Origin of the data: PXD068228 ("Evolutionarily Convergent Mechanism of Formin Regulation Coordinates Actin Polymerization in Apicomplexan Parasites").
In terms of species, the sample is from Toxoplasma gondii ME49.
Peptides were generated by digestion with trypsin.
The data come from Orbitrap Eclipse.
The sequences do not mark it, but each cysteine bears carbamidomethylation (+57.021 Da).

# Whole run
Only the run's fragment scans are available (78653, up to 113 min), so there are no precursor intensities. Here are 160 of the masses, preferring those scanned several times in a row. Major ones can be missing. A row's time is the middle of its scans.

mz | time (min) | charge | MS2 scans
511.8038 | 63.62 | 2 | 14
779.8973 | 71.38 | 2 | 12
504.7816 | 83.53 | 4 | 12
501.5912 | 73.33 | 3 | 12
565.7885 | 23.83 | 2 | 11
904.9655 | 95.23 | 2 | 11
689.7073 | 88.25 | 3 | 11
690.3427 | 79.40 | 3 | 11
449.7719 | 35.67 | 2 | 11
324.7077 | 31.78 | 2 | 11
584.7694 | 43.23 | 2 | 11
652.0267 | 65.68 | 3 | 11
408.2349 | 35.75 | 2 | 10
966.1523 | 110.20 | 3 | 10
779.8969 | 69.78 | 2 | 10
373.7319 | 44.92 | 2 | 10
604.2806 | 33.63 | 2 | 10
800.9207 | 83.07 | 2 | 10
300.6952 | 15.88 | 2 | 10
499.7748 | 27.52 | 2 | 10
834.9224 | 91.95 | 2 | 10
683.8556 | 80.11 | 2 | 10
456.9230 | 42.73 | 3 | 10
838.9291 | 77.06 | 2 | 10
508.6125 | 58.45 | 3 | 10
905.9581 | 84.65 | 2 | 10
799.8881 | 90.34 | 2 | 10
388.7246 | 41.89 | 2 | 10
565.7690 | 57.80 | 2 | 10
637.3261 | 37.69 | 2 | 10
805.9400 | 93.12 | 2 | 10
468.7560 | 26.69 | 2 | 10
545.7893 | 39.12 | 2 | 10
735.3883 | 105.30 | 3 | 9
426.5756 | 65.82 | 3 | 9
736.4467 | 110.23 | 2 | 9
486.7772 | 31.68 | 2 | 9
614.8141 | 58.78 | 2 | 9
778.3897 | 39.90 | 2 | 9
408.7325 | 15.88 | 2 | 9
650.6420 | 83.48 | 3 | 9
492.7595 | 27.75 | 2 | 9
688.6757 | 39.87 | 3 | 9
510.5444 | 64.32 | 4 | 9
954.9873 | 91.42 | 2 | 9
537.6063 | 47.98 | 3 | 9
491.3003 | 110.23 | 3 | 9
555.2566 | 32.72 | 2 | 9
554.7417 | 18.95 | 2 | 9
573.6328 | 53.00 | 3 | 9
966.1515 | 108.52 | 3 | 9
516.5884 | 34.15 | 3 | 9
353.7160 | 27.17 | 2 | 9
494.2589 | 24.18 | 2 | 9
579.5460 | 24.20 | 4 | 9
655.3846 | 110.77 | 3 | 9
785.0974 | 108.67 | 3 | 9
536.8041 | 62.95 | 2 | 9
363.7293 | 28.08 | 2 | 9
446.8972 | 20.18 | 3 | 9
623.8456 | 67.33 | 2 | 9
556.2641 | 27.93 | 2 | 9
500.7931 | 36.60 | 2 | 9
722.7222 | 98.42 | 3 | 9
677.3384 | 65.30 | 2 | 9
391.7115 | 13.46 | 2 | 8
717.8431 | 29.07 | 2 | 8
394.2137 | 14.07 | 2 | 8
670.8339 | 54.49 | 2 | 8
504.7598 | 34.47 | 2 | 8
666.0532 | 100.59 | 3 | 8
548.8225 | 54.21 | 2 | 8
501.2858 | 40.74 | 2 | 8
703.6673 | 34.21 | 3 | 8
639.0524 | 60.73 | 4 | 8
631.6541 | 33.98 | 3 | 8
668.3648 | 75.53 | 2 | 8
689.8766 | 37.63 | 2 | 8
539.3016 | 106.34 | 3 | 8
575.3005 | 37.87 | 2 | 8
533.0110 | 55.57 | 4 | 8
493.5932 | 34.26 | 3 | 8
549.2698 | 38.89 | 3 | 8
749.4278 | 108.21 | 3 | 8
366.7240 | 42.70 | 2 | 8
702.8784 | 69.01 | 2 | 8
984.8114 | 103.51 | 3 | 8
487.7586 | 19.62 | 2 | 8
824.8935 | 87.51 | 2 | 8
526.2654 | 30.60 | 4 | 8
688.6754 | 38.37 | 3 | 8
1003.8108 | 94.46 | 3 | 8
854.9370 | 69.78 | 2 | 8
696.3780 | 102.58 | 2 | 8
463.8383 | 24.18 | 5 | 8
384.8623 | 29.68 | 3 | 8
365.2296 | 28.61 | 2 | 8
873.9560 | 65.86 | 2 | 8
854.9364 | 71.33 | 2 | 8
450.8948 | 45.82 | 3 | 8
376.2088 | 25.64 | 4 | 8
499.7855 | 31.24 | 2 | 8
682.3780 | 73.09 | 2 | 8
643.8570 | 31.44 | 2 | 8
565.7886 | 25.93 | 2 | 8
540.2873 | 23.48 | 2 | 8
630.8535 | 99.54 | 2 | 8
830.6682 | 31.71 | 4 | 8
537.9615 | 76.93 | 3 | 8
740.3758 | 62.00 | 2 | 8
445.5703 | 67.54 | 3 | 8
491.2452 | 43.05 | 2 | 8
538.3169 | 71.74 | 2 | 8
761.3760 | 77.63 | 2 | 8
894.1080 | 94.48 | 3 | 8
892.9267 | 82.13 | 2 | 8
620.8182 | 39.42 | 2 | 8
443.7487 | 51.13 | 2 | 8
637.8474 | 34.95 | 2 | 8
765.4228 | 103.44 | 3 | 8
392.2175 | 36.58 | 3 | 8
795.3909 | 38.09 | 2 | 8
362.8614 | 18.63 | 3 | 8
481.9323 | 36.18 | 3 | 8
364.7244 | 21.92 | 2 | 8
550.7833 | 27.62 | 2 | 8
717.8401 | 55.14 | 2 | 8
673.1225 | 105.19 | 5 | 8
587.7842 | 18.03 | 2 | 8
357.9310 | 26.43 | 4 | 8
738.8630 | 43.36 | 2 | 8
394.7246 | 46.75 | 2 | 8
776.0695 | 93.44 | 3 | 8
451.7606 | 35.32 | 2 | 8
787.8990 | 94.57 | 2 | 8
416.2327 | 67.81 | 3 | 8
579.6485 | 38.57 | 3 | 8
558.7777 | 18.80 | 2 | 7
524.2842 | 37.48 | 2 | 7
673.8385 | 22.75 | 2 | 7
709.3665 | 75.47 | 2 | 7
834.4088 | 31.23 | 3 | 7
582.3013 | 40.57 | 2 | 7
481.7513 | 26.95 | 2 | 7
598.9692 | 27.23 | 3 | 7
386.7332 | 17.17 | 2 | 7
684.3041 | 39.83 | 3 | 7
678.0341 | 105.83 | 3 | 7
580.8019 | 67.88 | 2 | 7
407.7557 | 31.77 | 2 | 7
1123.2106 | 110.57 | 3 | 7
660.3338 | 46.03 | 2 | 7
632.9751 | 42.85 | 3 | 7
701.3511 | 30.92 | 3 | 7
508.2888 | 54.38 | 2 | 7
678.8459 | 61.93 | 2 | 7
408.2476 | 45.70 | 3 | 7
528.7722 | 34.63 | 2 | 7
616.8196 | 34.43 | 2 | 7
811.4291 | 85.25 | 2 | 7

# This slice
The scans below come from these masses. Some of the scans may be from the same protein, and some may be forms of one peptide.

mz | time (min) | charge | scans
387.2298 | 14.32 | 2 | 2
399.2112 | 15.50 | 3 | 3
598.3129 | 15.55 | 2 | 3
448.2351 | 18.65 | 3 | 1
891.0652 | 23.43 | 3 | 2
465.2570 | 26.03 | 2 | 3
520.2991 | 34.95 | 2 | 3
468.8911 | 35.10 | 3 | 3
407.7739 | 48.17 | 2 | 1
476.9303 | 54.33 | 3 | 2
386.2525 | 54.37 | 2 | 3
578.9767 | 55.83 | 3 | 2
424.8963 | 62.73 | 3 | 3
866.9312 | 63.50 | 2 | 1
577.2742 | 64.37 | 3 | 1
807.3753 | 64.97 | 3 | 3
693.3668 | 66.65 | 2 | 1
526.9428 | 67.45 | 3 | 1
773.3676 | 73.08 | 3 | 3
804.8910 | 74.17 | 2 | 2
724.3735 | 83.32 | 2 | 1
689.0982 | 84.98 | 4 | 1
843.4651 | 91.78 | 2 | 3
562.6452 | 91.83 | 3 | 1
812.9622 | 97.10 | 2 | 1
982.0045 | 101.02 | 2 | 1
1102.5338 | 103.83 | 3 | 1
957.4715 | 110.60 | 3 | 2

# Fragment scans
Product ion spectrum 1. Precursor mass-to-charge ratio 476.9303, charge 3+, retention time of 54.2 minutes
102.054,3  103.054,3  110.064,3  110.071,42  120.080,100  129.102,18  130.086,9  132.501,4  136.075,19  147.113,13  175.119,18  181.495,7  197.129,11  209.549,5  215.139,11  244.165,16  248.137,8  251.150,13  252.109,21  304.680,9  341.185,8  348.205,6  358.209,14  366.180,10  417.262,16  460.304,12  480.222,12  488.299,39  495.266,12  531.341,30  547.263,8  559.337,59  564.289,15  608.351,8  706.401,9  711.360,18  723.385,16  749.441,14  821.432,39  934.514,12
Candidate: RLFAAFDLHNPK (99%)
Fragment annotation:
120.08 → imm. F
559.34 → b(5)+
110.07 → imm. H
821.43 → b(7)+
488.30 → b(4)+
531.34 → a(5)+
252.11 → HN internal
129.10 → y(1)-H2O+
244.17 → y(2)+
723.39 → y(6)+
417.26 → b(3)+
358.21 → y(3)+
147.11 → y(1)+
251.15 → LH internal
480.22 → DLHN internal
934.51 → b(8)+
495.27 → y(4)+
460.30 → a(4)+
366.18 → DLH internal
706.40 → b(6)+
130.09 → y(1)-NH3+
304.68 → y(5)++
341.19 → y(3)-NH3+
248.14 → y(4)++
608.35 → y(5)+

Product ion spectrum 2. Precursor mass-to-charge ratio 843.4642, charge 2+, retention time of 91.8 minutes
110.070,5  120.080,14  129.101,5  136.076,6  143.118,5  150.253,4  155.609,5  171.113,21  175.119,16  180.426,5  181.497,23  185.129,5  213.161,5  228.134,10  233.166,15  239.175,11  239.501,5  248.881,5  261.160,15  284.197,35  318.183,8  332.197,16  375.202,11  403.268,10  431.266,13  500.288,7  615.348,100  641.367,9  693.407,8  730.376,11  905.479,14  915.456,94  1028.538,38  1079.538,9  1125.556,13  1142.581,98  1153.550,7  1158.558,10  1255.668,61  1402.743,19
Candidate: VALFLNLANDPTIER (99%)
Fragment annotation:
615.35 → y(5)+
1142.58 → y(10)+
915.46 → y(8)+
1255.67 → y(11)+
1028.54 → y(9)+
284.20 → b(3)+
171.11 → b(2)+
1402.74 → y(12)+
175.12 → y(1)+
332.20 → ALF internal
233.17 → LF-CO internal
261.16 → LF internal
120.08 → imm. F
1125.56 → y(10)-NH3+
431.27 → b(4)+
730.38 → y(6)+
375.20 → FLN internal
228.13 → LN internal
403.27 → a(4)+
641.37 → b(6)-NH3+
500.29 → y(4)-H2O+
185.13 → AL internal
143.12 → a(2)+

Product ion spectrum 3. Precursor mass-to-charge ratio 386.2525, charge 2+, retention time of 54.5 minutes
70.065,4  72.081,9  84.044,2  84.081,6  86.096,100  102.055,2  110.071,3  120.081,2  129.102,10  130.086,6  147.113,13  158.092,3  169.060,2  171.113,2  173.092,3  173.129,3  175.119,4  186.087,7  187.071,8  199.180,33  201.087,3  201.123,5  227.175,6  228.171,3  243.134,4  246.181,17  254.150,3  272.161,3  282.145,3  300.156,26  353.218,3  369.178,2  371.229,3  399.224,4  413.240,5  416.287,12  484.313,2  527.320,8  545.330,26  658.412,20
Candidate: LLEGLVK (99%)
Fragment annotation:
86.10 → imm. L/I
199.18 → a(2)+
300.16 → LEG internal
545.33 → y(5)+
658.41 → y(6)+
246.18 → y(2)+
147.11 → y(1)+
416.29 → y(4)+
129.10 → y(1)-H2O+
72.08 → imm. V
187.07 → EG internal
527.32 → y(5)-H2O+
130.09 → y(1)-NH3+
84.08 → imm. K-NH3
227.18 → b(2)+
413.24 → b(4)+
399.22 → EGLV internal
243.13 → LE internal
282.15 → LEG-H2O internal
228.17 → y(2)-H2O+
169.06 → EG-H2O internal
102.06 → imm. E
171.11 → GL internal
84.04 → imm. E-H2O

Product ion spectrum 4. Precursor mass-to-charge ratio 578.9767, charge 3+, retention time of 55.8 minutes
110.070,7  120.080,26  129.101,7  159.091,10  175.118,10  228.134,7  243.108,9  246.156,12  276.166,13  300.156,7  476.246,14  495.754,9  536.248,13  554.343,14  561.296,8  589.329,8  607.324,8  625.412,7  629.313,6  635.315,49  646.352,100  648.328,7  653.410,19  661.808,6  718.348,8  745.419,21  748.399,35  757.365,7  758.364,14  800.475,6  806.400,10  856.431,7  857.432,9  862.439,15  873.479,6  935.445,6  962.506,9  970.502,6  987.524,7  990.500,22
Candidate: RAVVQVFEGTSGIDTR (99%)
Fragment annotation:
120.08 → imm. F
653.41 → b(6)+
554.34 → b(5)+
276.17 → y(2)+
806.40 → y(8)+
175.12 → y(1)+
607.32 → b(12)-H2O++
561.30 → y(5)+
648.33 → y(6)+
625.41 → a(6)+
800.48 → b(7)+
935.45 → y(9)+

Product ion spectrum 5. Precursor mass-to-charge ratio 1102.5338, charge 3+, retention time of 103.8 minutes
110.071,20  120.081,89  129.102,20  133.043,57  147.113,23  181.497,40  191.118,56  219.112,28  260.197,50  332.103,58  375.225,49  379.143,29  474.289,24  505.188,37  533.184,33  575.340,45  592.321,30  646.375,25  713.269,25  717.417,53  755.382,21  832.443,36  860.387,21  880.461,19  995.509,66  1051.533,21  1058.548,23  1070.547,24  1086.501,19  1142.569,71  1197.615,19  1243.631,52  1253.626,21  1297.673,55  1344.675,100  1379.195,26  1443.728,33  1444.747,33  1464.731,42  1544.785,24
Candidate: AFCGNYAQAALHPTGGFVVTTFYDAATVDIK (99%)
Fragment annotation:
1344.68 → y(12)+
120.08 → imm. F
1142.57 → y(10)+
995.51 → y(9)+
332.10 → CGN internal
133.04 → imm. C(cam)
191.12 → a(2)+
717.42 → y(7)+
1243.63 → y(11)+
260.20 → y(2)+
375.23 → y(3)+
575.34 → y(5)+
832.44 → y(8)+
533.18 → b(5)-NH3+
1443.73 → y(13)+
379.14 → b(3)+
219.11 → b(2)+
646.38 → y(6)+
713.27 → b(6)+
474.29 → y(4)+
147.11 → y(1)+
129.10 → y(1)-H2O+
110.07 → imm. H
1197.62 → y(23)++

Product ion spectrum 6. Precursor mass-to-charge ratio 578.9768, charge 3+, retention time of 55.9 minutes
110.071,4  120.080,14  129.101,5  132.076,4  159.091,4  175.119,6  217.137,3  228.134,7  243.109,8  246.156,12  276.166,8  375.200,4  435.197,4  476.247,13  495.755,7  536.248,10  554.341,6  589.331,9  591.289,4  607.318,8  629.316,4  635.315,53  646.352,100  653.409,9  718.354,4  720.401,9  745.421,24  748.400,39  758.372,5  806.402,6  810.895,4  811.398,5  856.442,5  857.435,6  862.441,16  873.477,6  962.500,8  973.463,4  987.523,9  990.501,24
Same precursor as scan 4 and at about the same time. The peaks in common include that scan's b(5)+, b(6)+, y(1)+, y(2)+ and y(8)+.
Candidate: RAVVQVFEGTSGIDTR (90%)
Fragment annotation:
120.08 → imm. F
653.41 → b(6)+
276.17 → y(2)+
607.32 → b(12)-H2O++
175.12 → y(1)+
554.34 → b(5)+
806.40 → y(8)+
591.29 → y(11)++

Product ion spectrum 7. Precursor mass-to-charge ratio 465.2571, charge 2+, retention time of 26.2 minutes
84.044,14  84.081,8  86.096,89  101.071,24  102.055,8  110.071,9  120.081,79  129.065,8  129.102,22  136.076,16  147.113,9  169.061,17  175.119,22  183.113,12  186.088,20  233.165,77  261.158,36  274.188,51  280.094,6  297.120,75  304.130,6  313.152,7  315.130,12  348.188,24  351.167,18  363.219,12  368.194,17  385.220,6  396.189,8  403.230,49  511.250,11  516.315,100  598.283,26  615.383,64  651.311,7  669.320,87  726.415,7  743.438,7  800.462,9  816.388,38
Candidate: EGQVLEVR (99%)
Fragment annotation:
516.32 → y(4)+
86.10 → imm. L/I
297.12 → b(3)-H2O+
615.38 → y(5)+
274.19 → y(2)+
403.23 → y(3)+
101.07 → imm. Q
175.12 → y(1)+
186.09 → GQ internal
169.06 → b(2)-H2O+
84.04 → imm. E-H2O
363.22 → y(6)-H2O++
315.13 → b(3)+
800.46 → y(7)+
396.19 → b(4)-H2O+
102.06 → a(1)+
743.44 → y(6)+
726.42 → y(6)-NH3+
385.22 → y(3)-H2O+
Probable co-eluting peptide: LFASYSNK [z=2] - y(1)+ 147.11, b(2)+ 261.16, y(3)+ 348.19, y(4)+ 511.25, y(5)+ 598.28, b(6)+ 669.32, y(7)+ 816.39

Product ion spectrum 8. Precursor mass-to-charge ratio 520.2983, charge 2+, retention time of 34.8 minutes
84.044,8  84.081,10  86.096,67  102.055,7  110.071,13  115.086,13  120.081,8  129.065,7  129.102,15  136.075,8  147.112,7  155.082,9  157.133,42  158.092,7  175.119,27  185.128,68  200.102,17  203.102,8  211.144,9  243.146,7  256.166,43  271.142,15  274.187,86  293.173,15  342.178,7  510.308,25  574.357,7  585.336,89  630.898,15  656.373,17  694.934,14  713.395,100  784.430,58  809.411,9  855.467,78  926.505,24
Candidate: LAAAGAPVDVR (99%)
Fragment annotation:
713.40 → y(7)+
585.34 → y(5)+
274.19 → y(2)+
855.47 → y(9)+
185.13 → b(2)+
86.10 → imm. L/I
784.43 → y(8)+
256.17 → b(3)+
157.13 → a(2)+
175.12 → y(1)+
926.51 → y(10)+
200.10 → AAG internal
656.37 → y(6)+
293.17 → y(5)++
271.14 → AAAG internal
158.09 → y(1)-NH3+
129.07 → AG internal

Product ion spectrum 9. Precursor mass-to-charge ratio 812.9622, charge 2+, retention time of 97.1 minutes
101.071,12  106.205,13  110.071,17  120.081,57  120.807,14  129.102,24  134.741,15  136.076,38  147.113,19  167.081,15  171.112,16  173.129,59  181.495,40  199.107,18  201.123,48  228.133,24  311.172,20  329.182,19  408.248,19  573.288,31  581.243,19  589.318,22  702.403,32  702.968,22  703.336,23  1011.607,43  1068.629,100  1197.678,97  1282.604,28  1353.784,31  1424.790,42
Candidate: TVAGVEGPLVILDDVK (99%)
Fragment annotation:
1068.63 → y(10)+
1197.68 → y(11)+
173.13 → a(2)+
201.12 → b(2)+
1011.61 → y(9)+
1424.79 → y(14)+
702.40 → y(6)+
228.13 → VAG internal
129.10 → y(1)-H2O+
589.32 → y(5)+
311.17 → b(4)-H2O+
147.11 → y(1)+
329.18 → b(4)+
171.11 → VA internal

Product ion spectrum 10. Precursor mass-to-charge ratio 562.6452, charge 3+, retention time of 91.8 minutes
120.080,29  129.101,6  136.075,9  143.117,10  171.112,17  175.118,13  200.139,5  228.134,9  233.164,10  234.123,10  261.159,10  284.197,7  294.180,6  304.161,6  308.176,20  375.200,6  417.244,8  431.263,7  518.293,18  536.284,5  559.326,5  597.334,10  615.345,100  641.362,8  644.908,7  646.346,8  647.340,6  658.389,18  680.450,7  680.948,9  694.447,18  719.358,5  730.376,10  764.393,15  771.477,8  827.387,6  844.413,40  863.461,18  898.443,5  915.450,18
Same neutral mass as scan 2, at another charge and at about the same time. The peaks in common include scan 2's b(2)+, b(3)+, b(4)+, y(1)+, y(5)+, y(6)+ and y(8)+.
Candidate: VALFLNLANDPTIER (99%)
Fragment annotation:
615.35 → y(5)+
844.41 → y(7)+
120.08 → imm. F
308.18 → y(5)++
915.45 → y(8)+
658.39 → b(6)+
518.29 → y(4)+
171.11 → b(2)+
175.12 → y(1)+
730.38 → y(6)+
233.16 → LF-CO internal
261.16 → LF internal
143.12 → a(2)+
597.33 → y(5)-H2O+
228.13 → LN internal
771.48 → b(7)+
417.24 → y(3)+
641.36 → b(6)-NH3+
284.20 → b(3)+
431.26 → b(4)+
827.39 → y(7)-NH3+
375.20 → FLN internal
304.16 → y(2)+
200.14 → LN-CO internal

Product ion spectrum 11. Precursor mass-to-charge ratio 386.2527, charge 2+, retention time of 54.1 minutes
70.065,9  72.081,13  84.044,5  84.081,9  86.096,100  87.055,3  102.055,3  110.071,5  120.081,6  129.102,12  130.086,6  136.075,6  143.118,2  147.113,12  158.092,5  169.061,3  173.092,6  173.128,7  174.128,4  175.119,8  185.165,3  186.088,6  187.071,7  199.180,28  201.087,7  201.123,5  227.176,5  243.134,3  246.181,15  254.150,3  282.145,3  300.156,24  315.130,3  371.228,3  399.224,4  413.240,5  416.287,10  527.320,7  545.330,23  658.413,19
The same precursor as scan 3 and at about the same time. Recurring here: that scan's b(2)+, b(4)+, y(1)+, y(2)+, y(4)+, y(5)+ and y(6)+.
Candidate: LLEGLVK (99%)
Fragment annotation:
86.10 → imm. L/I
199.18 → a(2)+
300.16 → LEG internal
545.33 → y(5)+
658.41 → y(6)+
246.18 → y(2)+
72.08 → imm. V
147.11 → y(1)+
129.10 → y(1)-H2O+
416.29 → y(4)+
84.08 → imm. K-NH3
187.07 → EG internal
527.32 → y(5)-H2O+
130.09 → y(1)-NH3+
227.18 → b(2)+
84.04 → imm. E-H2O
413.24 → b(4)+
399.22 → EGLV internal
102.06 → imm. E
282.15 → LEG-H2O internal
243.13 → LE internal
169.06 → EG-H2O internal

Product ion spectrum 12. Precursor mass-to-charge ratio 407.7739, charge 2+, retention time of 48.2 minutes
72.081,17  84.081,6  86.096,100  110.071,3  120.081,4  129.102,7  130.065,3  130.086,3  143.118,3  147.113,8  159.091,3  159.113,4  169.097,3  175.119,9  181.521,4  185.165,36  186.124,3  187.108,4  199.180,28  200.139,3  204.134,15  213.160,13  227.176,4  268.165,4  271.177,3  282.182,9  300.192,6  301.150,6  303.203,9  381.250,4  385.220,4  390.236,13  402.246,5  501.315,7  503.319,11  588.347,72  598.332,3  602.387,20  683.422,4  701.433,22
Candidate: LVVLSVGK (99%)
Fragment annotation:
86.10 → imm. L/I
185.17 → a(2)+
602.39 → y(6)+
72.08 → imm. V
204.13 → y(2)+
213.16 → b(2)+
390.24 → y(4)+
503.32 → y(5)+
303.20 → y(3)+
282.18 → VLS-H2O internal
147.11 → y(1)+
129.10 → y(1)-H2O+
300.19 → VLS internal
84.08 → imm. K-NH3
187.11 → y(2)-NH3+
186.12 → y(2)-H2O+
130.09 → y(1)-NH3+

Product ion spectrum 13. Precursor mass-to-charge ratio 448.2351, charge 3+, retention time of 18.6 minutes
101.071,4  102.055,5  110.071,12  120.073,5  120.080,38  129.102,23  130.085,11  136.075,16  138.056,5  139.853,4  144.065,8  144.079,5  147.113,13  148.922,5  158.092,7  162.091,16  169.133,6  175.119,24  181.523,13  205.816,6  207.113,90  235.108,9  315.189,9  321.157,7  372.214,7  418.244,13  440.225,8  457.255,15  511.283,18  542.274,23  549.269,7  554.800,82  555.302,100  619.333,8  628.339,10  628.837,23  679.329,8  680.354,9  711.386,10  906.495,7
Candidate: SFSGPHAVSVQAR (90%)
Fragment annotation:
555.30 → y(11)++ 13C
207.11 → a(2)+
554.80 → y(11)++
120.08 → imm. F
175.12 → y(1)+
511.28 → y(10)++
110.07 → imm. H
628.34 → y(12)++
235.11 → b(2)+
619.33 → y(12)-H2O++
549.27 → b(11)++
158.09 → y(1)-NH3+
101.07 → imm. Q

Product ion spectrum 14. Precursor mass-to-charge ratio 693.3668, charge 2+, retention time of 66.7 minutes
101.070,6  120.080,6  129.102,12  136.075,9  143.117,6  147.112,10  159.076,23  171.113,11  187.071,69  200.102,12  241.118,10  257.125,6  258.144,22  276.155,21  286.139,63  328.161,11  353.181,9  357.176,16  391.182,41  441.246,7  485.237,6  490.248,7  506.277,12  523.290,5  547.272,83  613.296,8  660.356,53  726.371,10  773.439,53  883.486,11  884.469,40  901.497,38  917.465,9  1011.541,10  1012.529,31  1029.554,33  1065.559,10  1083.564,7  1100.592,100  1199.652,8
Candidate: DAVAQQLLGVDEK (99%)
Fragment annotation:
1100.59 → y(10)+
547.27 → y(5)+
187.07 → b(2)+
286.14 → b(3)+
660.36 → y(6)+
773.44 → y(7)+
391.18 → y(3)+
884.47 → y(8)-NH3+
901.50 → y(8)+
1029.55 → y(9)+
1012.53 → y(9)-NH3+
159.08 → a(2)+
258.14 → a(3)+
276.16 → y(2)+
357.18 → b(4)+
200.10 → AQ internal
129.10 → y(1)-H2O+
506.28 → y(9)-H2O++
171.11 → AV internal
328.16 → AQQ internal
883.49 → y(8)-H2O+
726.37 → b(7)+
147.11 → y(1)+
1011.54 → y(9)-H2O+
1199.65 → y(11)+
613.30 → b(6)+
441.25 → AQQL internal
490.25 → y(4)+
1083.56 → y(10)-NH3+
485.24 → b(5)+
101.07 → imm. Q
143.12 → AV-CO internal
257.13 → QQ internal

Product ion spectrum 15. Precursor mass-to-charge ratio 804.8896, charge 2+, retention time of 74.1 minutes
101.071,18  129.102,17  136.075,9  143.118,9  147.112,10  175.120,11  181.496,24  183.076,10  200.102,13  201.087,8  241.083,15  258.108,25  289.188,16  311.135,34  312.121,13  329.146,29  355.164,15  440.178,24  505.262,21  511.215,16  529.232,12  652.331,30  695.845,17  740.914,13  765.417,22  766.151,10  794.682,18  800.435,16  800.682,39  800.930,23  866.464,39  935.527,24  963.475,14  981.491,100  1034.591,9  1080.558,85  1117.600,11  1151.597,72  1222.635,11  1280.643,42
Candidate: EAQEAVDTIFSEAAK (99%)
Fragment annotation:
981.49 → y(9)+
1080.56 → y(10)+
1151.60 → y(11)+
1280.64 → y(12)+
866.46 → y(8)+
311.14 → b(3)-H2O+
652.33 → y(6)+
329.15 → b(3)+
258.11 → QE internal
440.18 → b(4)-H2O+
765.42 → y(7)+
505.26 → y(5)+
101.07 → imm. Q
695.85 → y(13)-H2O++
129.10 → y(1)-H2O+
289.19 → y(3)+
511.22 → b(5)-H2O+
963.48 → y(9)-H2O+
312.12 → b(3)-NH3+
200.10 → AQ internal
529.23 → b(5)+
147.11 → y(1)+
183.08 → b(2)-H2O+
201.09 → b(2)+

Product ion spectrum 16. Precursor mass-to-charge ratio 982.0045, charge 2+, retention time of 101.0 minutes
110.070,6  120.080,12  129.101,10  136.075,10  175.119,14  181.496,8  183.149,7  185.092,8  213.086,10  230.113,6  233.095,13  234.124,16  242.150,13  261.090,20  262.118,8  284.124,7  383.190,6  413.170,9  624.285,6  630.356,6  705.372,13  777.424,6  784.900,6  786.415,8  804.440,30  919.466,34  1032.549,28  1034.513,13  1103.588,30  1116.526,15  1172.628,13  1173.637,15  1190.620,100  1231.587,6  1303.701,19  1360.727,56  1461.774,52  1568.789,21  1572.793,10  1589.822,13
Candidate: EMIQTGISAIDVMNSVVR (99%)
Fragment annotation:
1190.62 → y(11)+
1360.73 → y(13)+
1461.77 → y(14)+
919.47 → y(8)+
804.44 → y(7)+
1103.59 → y(10)+
1032.55 → y(9)+
261.09 → b(2)+
1303.70 → y(12)+
175.12 → y(1)+
1589.82 → y(15)+
233.10 → a(2)+
242.15 → IQ internal
705.37 → y(6)+
1572.79 → y(15)-NH3+
230.11 → QT internal

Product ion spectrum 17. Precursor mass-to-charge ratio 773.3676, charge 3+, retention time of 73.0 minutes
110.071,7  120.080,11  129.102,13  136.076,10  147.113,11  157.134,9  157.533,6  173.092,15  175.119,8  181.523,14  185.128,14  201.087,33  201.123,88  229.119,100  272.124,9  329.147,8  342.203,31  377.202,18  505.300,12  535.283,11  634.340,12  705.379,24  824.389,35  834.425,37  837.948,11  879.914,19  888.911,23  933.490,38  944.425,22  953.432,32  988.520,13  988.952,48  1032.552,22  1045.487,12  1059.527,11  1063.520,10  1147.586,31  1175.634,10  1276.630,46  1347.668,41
Candidate: DLLAEEGDQAEDVVEAEKTEK (99%)
Fragment annotation:
229.12 → b(2)+
201.12 → a(2)+
988.95 → y(18)++
1276.63 → y(11)+
1347.67 → y(12)+
933.49 → y(8)+
834.43 → y(7)+
824.39 → y(15)++
201.09 → AE internal
953.43 → y(17)++
342.20 → b(3)+
1147.59 → y(10)+
705.38 → y(6)+
888.91 → y(16)++
944.43 → y(17)-H2O++
1032.55 → y(9)+
879.91 → y(16)-H2O++
377.20 → y(3)+
173.09 → AE-CO internal
185.13 → LA internal
129.10 → y(1)-H2O+
1045.49 → y(19)++
505.30 → y(4)+
634.34 → y(5)+
147.11 → y(1)+
157.13 → LA-CO internal
329.15 → QAE internal

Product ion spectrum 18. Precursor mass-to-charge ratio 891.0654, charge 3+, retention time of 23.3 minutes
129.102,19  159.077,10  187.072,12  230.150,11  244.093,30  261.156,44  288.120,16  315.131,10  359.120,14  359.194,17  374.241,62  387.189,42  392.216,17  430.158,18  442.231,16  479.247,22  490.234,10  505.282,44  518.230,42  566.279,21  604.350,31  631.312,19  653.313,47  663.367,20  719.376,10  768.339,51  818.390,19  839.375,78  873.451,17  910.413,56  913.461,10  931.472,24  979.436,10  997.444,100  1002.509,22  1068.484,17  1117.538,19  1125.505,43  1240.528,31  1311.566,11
Candidate: TKTEQTELADQDADGASAADSSSGTSK (99%)
Fragment annotation:
997.44 → y(11)+
839.38 → y(9)+
910.41 → y(10)+
768.34 → y(8)+
653.31 → y(7)+
1125.51 → y(13)+
1240.53 → y(14)+
244.09 → DQ internal
931.47 → b(8)+
479.25 → y(5)+
1002.51 → b(9)+
566.28 → y(6)+
818.39 → b(7)+
129.10 → y(1)-H2O+
1117.54 → b(10)+
430.16 → ADQD internal
359.19 → KTE internal
392.22 → y(4)+
1068.48 → y(12)+
442.23 → b(4)-H2O+
359.12 → DQD internal
187.07 → AD internal
1311.57 → y(15)+
230.15 → b(2)+
159.08 → AS internal
315.13 → ADQ internal
913.46 → b(8)-H2O+
979.44 → y(11)-H2O+

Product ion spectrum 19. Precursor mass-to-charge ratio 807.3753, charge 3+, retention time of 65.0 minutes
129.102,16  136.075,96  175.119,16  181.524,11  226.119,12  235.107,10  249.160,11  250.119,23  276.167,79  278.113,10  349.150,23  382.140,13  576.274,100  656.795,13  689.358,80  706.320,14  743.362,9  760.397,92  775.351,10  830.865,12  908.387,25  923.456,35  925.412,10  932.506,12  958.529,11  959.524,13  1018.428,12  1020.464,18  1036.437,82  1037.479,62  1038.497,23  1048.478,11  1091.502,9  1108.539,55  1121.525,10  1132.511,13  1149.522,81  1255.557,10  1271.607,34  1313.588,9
Candidate: EDHPQVSDQLYANYAIGQDTR (99%)
Fragment annotation:
576.27 → y(5)+
136.08 → imm. Y
760.40 → y(7)+
1036.44 → b(9)+
1149.52 → b(10)+
689.36 → y(6)+
276.17 → y(2)+
1108.54 → y(10)+
923.46 → y(8)+
1271.61 → y(11)+
349.15 → YAN internal
250.12 → NY-CO internal
175.12 → y(1)+
706.32 → b(6)+
382.14 → b(3)+
656.80 → b(11)++
226.12 → PQ internal
830.87 → b(14)++
1018.43 → b(9)-H2O+
278.11 → NY internal
235.11 → YA internal
1121.53 → a(10)+
743.36 → y(7)-NH3+

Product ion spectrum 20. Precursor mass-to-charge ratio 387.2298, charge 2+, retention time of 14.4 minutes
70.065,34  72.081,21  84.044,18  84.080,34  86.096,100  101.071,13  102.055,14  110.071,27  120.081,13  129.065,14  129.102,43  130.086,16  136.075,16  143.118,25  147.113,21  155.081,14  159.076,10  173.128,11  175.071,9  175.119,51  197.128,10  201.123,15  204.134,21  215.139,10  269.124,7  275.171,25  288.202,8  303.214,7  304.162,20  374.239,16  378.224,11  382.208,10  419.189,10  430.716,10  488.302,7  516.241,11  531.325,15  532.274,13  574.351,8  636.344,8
Candidate: QASLVAGK (95%)
Fragment annotation:
86.10 → imm. L/I
129.10 → y(1)-H2O+
84.08 → imm. K-NH3
275.17 → y(3)+
204.13 → y(2)+
72.08 → imm. V
147.11 → y(1)+
84.04 → imm. Q-NH3
374.24 → y(4)+
130.09 → y(1)-NH3+
101.07 → a(1)+
378.22 → prec-H2O++
382.21 → b(4)-H2O+
574.35 → y(6)+
269.12 → b(3)-H2O+

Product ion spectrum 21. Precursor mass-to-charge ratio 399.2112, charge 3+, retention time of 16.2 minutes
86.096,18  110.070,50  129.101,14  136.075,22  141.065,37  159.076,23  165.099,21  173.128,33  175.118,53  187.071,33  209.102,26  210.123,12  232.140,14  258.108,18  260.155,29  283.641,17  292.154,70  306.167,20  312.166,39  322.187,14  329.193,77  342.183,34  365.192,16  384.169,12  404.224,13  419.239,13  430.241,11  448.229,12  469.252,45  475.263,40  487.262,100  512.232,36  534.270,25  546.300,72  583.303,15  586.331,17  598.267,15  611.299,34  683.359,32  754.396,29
Candidate: ADAALAHAAAASR (99%)
Fragment annotation:
546.30 → y(6)+
175.12 → y(1)+
110.07 → imm. H
475.26 → y(5)+
342.18 → y(7)++
187.07 → b(2)+
683.36 → y(7)+
754.40 → y(8)+
159.08 → a(2)+
86.10 → imm. L/I
258.11 → b(3)+
322.19 → LAH internal
404.22 → y(4)+
Probable co-eluting peptide: AGVHM(ox)VVGTPGR [z=3] - y(2)+ 232.14, y(3)+ 329.19, b(4)+ 365.19, y(4)+ 430.24, y(5)+ 487.26, b(5)+ 512.23, y(6)+ 586.33, b(6)+ 611.30

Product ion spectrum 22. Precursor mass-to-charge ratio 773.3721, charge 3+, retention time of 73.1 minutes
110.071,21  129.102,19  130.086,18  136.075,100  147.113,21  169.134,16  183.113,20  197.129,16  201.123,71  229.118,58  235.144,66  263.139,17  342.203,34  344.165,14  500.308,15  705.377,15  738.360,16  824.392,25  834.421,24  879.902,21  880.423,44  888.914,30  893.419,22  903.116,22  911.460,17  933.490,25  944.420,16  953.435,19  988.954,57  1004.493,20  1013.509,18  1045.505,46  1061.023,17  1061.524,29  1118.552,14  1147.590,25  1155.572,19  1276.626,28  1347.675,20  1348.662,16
The same precursor as scan 17 and at about the same time. Shared peaks include scan 17's y(10)+, y(11)+, y(12)+, y(15)++, y(16)++, y(17)++, y(18)++ and y(19)++.
Candidate: DLLAEEGDQAEDVVEAEKTEK (90%)
Fragment annotation:
201.12 → a(2)+
229.12 → b(2)+
988.95 → y(18)++
1045.51 → y(19)++
342.20 → b(3)+
888.91 → y(16)++
1276.63 → y(11)+
824.39 → y(15)++
1147.59 → y(10)+
933.49 → y(8)+
834.42 → y(7)+
147.11 → y(1)+
879.90 → y(16)-H2O++
1347.68 → y(12)+
953.44 → y(17)++
129.10 → y(1)-H2O+
130.09 → y(1)-NH3+
944.42 → y(17)-H2O++
738.36 → y(13)++
705.38 → y(6)+

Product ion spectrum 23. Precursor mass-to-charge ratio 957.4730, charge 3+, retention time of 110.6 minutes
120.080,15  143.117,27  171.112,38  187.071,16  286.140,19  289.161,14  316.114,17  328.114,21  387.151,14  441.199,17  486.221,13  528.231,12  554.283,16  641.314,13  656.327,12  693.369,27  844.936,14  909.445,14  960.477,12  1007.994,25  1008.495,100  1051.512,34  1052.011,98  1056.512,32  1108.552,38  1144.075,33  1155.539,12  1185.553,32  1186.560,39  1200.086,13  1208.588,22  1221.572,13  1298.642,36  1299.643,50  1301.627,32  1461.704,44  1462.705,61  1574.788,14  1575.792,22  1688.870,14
Candidate: AVVGEEALSPDDLLYLEFTDKFENR (99%)
Fragment annotation:
1462.71 → y(11)+ 13C
1299.64 → y(10)+ 13C
1461.70 → y(11)+
1186.56 → y(9)+ 13C
171.11 → b(2)+
1298.64 → y(10)+
1051.51 → y(17)++
1056.51 → y(8)+
1185.55 → y(9)+
693.37 → y(5)+
143.12 → a(2)+
1007.99 → y(16)++
1575.79 → y(12)+ 13C
328.11 → PDD internal
286.14 → VGE internal
441.20 → PDDL internal
316.11 → GEE internal
554.28 → PDDLL internal
120.08 → imm. F
1574.79 → y(12)+
289.16 → y(2)+
387.15 → GEEA internal
909.45 → y(7)+
641.31 → y(10)-NH3++
656.33 → b(7)+

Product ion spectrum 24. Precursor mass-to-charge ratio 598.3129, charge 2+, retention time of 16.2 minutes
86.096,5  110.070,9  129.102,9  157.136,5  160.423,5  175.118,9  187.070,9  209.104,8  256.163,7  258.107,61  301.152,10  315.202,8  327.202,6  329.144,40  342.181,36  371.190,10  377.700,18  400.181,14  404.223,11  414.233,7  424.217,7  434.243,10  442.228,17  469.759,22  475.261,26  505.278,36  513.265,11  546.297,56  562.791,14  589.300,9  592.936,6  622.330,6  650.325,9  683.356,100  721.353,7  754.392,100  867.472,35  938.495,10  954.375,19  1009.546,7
Same neutral mass as scan 21, at another charge and at about the same time. The peaks in common include that scan's b(3)+, y(1)+, y(4)+, y(5)+, y(6)+, y(7)+, y(7)++ and y(8)+.
Candidate: ADAALAHAAAASR (99%)
Fragment annotation:
683.36 → y(7)+
754.39 → y(8)+
258.11 → b(3)+
546.30 → y(6)+
329.14 → b(4)+
342.18 → y(7)++
505.28 → y(11)++
867.47 → y(9)+
475.26 → y(5)+
469.76 → y(10)++
377.70 → y(8)++
442.23 → b(5)+
562.79 → y(12)++
404.22 → y(4)+
513.27 → b(6)+
371.19 → DAAL internal
434.24 → y(9)++
301.15 → a(4)+
187.07 → b(2)+
110.07 → imm. H
175.12 → y(1)+
650.33 → b(7)+
589.30 → prec-H2O++
209.10 → AH internal
1009.55 → y(11)+
424.22 → b(5)-H2O+
256.16 → AAL internal
414.23 → a(5)+
721.35 → b(8)+
327.20 → AALA internal
622.33 → a(7)+
86.10 → imm. L/I

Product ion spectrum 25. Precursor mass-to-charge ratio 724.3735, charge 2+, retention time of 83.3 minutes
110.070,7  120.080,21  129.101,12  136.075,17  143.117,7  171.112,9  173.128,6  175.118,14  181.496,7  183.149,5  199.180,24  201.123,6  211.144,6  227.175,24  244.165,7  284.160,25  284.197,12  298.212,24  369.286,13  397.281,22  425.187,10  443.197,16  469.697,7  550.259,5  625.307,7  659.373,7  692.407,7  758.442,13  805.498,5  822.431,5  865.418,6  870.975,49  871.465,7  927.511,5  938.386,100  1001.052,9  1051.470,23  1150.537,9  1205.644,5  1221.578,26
Candidate: IIAVIPCMPYDR (99%)
Fragment annotation:
938.39 → y(7)+
1221.58 → y(10)+
298.21 → b(3)+
227.18 → b(2)+
199.18 → a(2)+
1051.47 → y(8)+
397.28 → b(4)+
136.08 → imm. Y
175.12 → y(1)+
369.29 → a(4)+
284.20 → IAV internal
1150.54 → y(9)+
171.11 → AV internal
469.70 → y(7)++
143.12 → AV-CO internal
211.14 → IP internal
550.26 → y(4)+
183.15 → IP-CO internal

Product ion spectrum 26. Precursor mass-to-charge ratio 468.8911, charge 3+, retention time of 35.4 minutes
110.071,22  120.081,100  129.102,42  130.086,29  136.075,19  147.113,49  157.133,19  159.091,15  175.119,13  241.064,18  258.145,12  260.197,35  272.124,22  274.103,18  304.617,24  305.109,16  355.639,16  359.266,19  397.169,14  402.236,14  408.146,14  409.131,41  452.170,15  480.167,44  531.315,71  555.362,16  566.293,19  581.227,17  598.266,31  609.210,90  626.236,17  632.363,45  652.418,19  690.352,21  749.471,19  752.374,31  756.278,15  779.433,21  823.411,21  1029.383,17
Candidate: QCHAEFTGDVLK (99%)
Fragment annotation:
120.08 → imm. F
609.21 → b(5)-NH3+
531.32 → y(5)+
147.11 → y(1)+
632.36 → y(6)+
480.17 → b(4)-NH3+
129.10 → y(1)-H2O+
409.13 → b(3)-NH3+
260.20 → y(2)+
130.09 → y(1)-NH3+
304.62 → b(5)-H2O++
110.07 → imm. H
272.12 → GDV internal
779.43 → y(7)+
359.27 → y(3)+
274.10 → TGD internal
626.24 → b(5)+
1029.38 → b(9)-NH3+
305.11 → b(5)-NH3++
756.28 → b(6)-NH3+
408.15 → b(3)-H2O+

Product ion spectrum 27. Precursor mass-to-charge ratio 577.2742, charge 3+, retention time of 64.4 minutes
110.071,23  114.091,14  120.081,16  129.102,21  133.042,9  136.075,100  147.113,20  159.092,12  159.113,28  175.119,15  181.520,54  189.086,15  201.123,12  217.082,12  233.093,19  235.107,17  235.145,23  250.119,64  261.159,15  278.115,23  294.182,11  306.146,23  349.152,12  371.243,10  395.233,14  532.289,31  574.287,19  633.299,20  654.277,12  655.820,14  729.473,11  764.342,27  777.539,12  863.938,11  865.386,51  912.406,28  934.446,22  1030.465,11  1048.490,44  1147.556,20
Candidate: NYAAYVNCEIHTFK (99%)
Fragment annotation:
136.08 → imm. Y
250.12 → a(2)+
1048.49 → y(8)+
532.29 → y(4)+
278.12 → b(2)+
110.07 → imm. H
306.15 → YAA internal
934.45 → y(7)+
129.10 → y(1)-H2O+
1147.56 → y(9)+
147.11 → y(1)+
574.29 → y(9)++
235.11 → YA internal
120.08 → imm. F
655.82 → y(10)++
395.23 → y(3)+
349.15 → b(3)+
294.18 → y(2)+
133.04 → imm. C(cam)

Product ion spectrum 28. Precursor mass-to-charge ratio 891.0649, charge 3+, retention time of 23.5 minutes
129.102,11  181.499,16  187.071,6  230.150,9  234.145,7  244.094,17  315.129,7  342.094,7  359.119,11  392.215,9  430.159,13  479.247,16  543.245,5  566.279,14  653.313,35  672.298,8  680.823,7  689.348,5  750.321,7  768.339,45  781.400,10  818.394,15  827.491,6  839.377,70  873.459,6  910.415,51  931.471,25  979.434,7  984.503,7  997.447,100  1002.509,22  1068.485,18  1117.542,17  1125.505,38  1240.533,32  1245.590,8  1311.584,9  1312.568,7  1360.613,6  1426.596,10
The same precursor as scan 18 and at about the same time. Recurring here: that scan's y(7)+, y(8)+, y(9)+, y(10)+, y(11)+, y(12)+, y(13)+ and y(14)+.
Candidate: TKTEQTELADQDADGASAADSSSGTSK (99%)
Fragment annotation:
997.45 → y(11)+
839.38 → y(9)+
910.42 → y(10)+
768.34 → y(8)+
1125.51 → y(13)+
653.31 → y(7)+
1240.53 → y(14)+
931.47 → b(8)+
1002.51 → b(9)+
1068.49 → y(12)+
1117.54 → b(10)+
244.09 → DQ internal
479.25 → y(5)+
818.39 → b(7)+
566.28 → y(6)+
430.16 → ADQD internal
129.10 → y(1)-H2O+
359.12 → DQD internal
1426.60 → y(16)+
230.15 → b(2)+
392.22 → y(4)+
672.30 → b(12)-NH3++
1245.59 → b(11)+
979.43 → y(11)-H2O+
315.13 → ADQ internal
234.15 → y(2)+
680.82 → b(12)++
984.50 → b(9)-H2O+
187.07 → AD internal
689.35 → b(6)+

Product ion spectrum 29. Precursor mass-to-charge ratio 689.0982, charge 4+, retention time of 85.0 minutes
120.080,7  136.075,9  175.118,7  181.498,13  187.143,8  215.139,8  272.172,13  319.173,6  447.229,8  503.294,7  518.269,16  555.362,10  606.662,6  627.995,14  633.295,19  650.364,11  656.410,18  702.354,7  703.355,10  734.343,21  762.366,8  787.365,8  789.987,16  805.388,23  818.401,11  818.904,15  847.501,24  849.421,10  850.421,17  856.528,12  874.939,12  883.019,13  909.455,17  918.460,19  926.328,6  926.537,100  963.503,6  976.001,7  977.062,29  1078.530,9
Candidate: GKDCPPLWDERPALLSLATDAQGSR (90%)
Fragment annotation:
805.39 → y(8)+
734.34 → y(7)+
918.46 → y(9)+
633.30 → y(6)+
909.46 → b(16)-H2O++
518.27 → y(5)+
818.90 → b(14)++ 13C
874.94 → b(15)++
818.40 → b(14)++
787.37 → y(8)-H2O+
447.23 → y(4)+
175.12 → y(1)+
319.17 → y(3)+

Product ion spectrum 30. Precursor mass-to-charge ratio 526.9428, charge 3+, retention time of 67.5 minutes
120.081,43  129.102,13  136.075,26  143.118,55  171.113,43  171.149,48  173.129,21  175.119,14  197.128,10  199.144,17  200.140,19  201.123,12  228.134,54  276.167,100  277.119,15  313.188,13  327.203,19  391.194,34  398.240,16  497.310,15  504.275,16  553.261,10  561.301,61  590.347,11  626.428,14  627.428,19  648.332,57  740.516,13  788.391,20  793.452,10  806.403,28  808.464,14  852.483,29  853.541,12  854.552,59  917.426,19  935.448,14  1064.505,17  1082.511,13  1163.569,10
Compared with scan 4, this peptide measures about 156.10 Da lighter. Recurring here: that scan's y(1)+, y(2)+, y(5)+, y(6)+, y(8)+ and y(9)+. Shifted by that mass: that scan's b(5)+ to 398.24 (b(4)+ here), b(6)+ to 497.31 (b(5)+ here).
Candidate: AVVQVFEGTSGIDTR (99%)
Fragment annotation:
276.17 → y(2)+
561.30 → y(5)+
648.33 → y(6)+
143.12 → a(2)+
228.13 → VQ internal
171.15 → VV-CO internal
120.08 → imm. F
171.11 → b(2)+
391.19 → y(3)+
806.40 → y(8)+
788.39 → y(8)-H2O+
327.20 → VVQ internal
200.14 → VQ-CO internal
917.43 → y(9)-H2O+
1064.51 → y(10)-H2O+
199.14 → VV internal
398.24 → b(4)+
504.28 → y(4)+
497.31 → b(5)+
277.12 → FE internal
935.45 → y(9)+
175.12 → y(1)+
1082.51 → y(10)+
1163.57 → y(11)-H2O+

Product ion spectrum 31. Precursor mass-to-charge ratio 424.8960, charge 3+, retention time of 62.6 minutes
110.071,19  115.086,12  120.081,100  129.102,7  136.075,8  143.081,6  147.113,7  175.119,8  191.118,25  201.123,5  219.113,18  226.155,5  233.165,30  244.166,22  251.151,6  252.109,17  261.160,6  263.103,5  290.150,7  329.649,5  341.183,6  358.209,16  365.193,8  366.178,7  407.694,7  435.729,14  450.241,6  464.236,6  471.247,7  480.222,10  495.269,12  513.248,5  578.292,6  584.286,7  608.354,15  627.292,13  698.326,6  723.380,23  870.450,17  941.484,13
Against scan 1, this peptide measures about 156.10 Da lighter. Recurring here: scan 1's y(1)+, y(2)+, y(3)+, y(4)+, y(5)+ and y(6)+. Moved by the same mass: that scan's b(3)+ to 261.16 (b(2)+ here).
Candidate: LFAAFDLHNPK (99%)
Fragment annotation:
120.08 → imm. F
233.17 → a(2)+
191.12 → FA-CO internal
723.38 → y(6)+
244.17 → y(2)+
110.07 → imm. H
219.11 → FA internal
870.45 → y(7)+
252.11 → HN internal
358.21 → y(3)+
608.35 → y(5)+
435.73 → y(7)++
941.48 → y(8)+
495.27 → y(4)+
115.09 → AA-CO internal
480.22 → DLHN internal
365.19 → LHN internal
471.25 → y(8)++
147.11 → y(1)+
129.10 → y(1)-H2O+
366.18 → DLH internal
290.15 → FAA internal
143.08 → AA internal
251.15 → LH internal
341.18 → y(3)-NH3+
261.16 → b(2)+
263.10 → FD internal
226.16 → y(2)-H2O+
513.25 → FDLH internal

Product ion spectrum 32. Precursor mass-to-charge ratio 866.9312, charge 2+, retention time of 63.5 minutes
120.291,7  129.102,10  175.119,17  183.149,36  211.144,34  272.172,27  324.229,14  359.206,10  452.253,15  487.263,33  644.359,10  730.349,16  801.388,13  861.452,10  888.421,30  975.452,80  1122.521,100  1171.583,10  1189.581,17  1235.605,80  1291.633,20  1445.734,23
Candidate: EGTPILFSSAGADQPSR (99%)
Fragment annotation:
1122.52 → y(11)+
1235.61 → y(12)+
975.45 → y(10)+
183.15 → PI-CO internal
211.14 → PI internal
487.26 → y(4)+
888.42 → y(9)+
1445.73 → y(14)+
175.12 → y(1)+
730.35 → y(7)+
324.23 → PIL internal
801.39 → y(8)+
359.21 → y(3)+

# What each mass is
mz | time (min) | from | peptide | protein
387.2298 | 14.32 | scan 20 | QASLVAGK | Vacuolar proton pump subunit B (A0A125YPJ1)
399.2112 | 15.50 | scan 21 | ADAALAHAAAASR | Vacuolar proton pump subunit B (A0A125YPJ1)
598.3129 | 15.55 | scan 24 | ADAALAHAAAASR | Vacuolar proton pump subunit B (A0A125YPJ1)
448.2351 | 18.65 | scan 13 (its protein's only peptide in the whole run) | SFSGPHAVSVQAR | Inorganic anion transporter, sulfate permease (SulP) family protein (S8GAE7) (rests on one peptide)
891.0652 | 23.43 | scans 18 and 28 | TKTEQTELADQDADGASAADSSSGTSK | Nucleolar protein 9 (S8EZ45)
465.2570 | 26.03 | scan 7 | EGQVLEVR | Vacuolar proton pump subunit B (A0A125YPJ1)
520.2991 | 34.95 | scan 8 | LAAAGAPVDVR | Nucleolar protein 9 (S8EZ45)
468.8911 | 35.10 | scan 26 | QCHAEFTGDVLK | Vacuolar proton pump subunit B (A0A125YPJ1)
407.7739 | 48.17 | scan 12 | LVVLSVGK | ribose-phosphate diphosphokinase (S8GQU3)
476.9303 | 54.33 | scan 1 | RLFAAFDLHNPK | Nucleolar protein 9 (S8EZ45)
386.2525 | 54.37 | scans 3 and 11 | LLEGLVK | Nucleolar protein 9 (S8EZ45)
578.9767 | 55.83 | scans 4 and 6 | RAVVQVFEGTSGIDTR | Vacuolar proton pump subunit B (A0A125YPJ1)
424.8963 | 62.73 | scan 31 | LFAAFDLHNPK | Nucleolar protein 9 (S8EZ45)
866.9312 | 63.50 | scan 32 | EGTPILFSSAGADQPSR | ribose-phosphate diphosphokinase (S8GQU3)
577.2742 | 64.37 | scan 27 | NYAAYVNCEIHTFK | Nucleolar protein 9 (S8EZ45)
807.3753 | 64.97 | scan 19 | EDHPQVSDQLYANYAIGQDTR | Vacuolar proton pump subunit B (A0A125YPJ1)
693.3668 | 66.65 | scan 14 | DAVAQQLLGVDEK | Nucleolar protein 9 (S8EZ45)
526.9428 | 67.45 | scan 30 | AVVQVFEGTSGIDTR | Vacuolar proton pump subunit B (A0A125YPJ1)
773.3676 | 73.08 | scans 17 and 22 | DLLAEEGDQAEDVVEAEKTEK | Nucleolar protein 9 (S8EZ45)
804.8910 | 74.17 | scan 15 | EAQEAVDTIFSEAAK | Nucleolar protein 9 (S8EZ45)
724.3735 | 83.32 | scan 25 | IIAVIPCMPYDR | ribose-phosphate diphosphokinase (S8GQU3)
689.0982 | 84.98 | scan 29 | GKDCPPLWDERPALLSLATDAQGSR | Nucleolar protein 9 (S8EZ45)
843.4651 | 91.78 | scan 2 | VALFLNLANDPTIER | Vacuolar proton pump subunit B (A0A125YPJ1)
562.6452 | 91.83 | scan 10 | VALFLNLANDPTIER | Vacuolar proton pump subunit B (A0A125YPJ1)
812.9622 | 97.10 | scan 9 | TVAGVEGPLVILDDVK | Vacuolar proton pump subunit B (A0A125YPJ1)
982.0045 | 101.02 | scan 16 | EMIQTGISAIDVMNSVVR | Vacuolar proton pump subunit B (A0A125YPJ1)
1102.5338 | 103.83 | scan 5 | AFCGNYAQAALHPTGGFVVTTFYDAATVDIK | Nucleolar protein 9 (S8EZ45)
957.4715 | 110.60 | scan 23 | AVVGEEALSPDDLLYLEFTDKFENR | Vacuolar proton pump subunit B (A0A125YPJ1)

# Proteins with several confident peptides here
- Scans 1, 3, 5, 8, 11, 14, 15, 17, 18, 22, 27, 28, 29 and 31: 11 peptides of Nucleolar protein 9 (TGME49_266400, S8EZ45). These scans cover residues 521-532, 626-657, 692-722, 740-753, 775-795, 809-821, 855-869, 878-904 and 950-960 of its 960 residues.
- Scans 2, 4, 6, 7, 9, 10, 16, 19, 20, 21, 23, 24, 26 and 30: 11 peptides of Vacuolar proton pump subunit B (TGME49_219800, A0A125YPJ1). These scans cover residues 8-20, 32-47, 66-73, 76-103, 151-168, 192-199, 239-253, 395-415 and 419-443 of its 505 residues.
- Scans 12, 25 and 32: 3 peptides of ribose-phosphate diphosphokinase (TGME49_284580, S8GQU3). These scans cover residues 374-385, 504-520 and 613-620 of its 655 residues.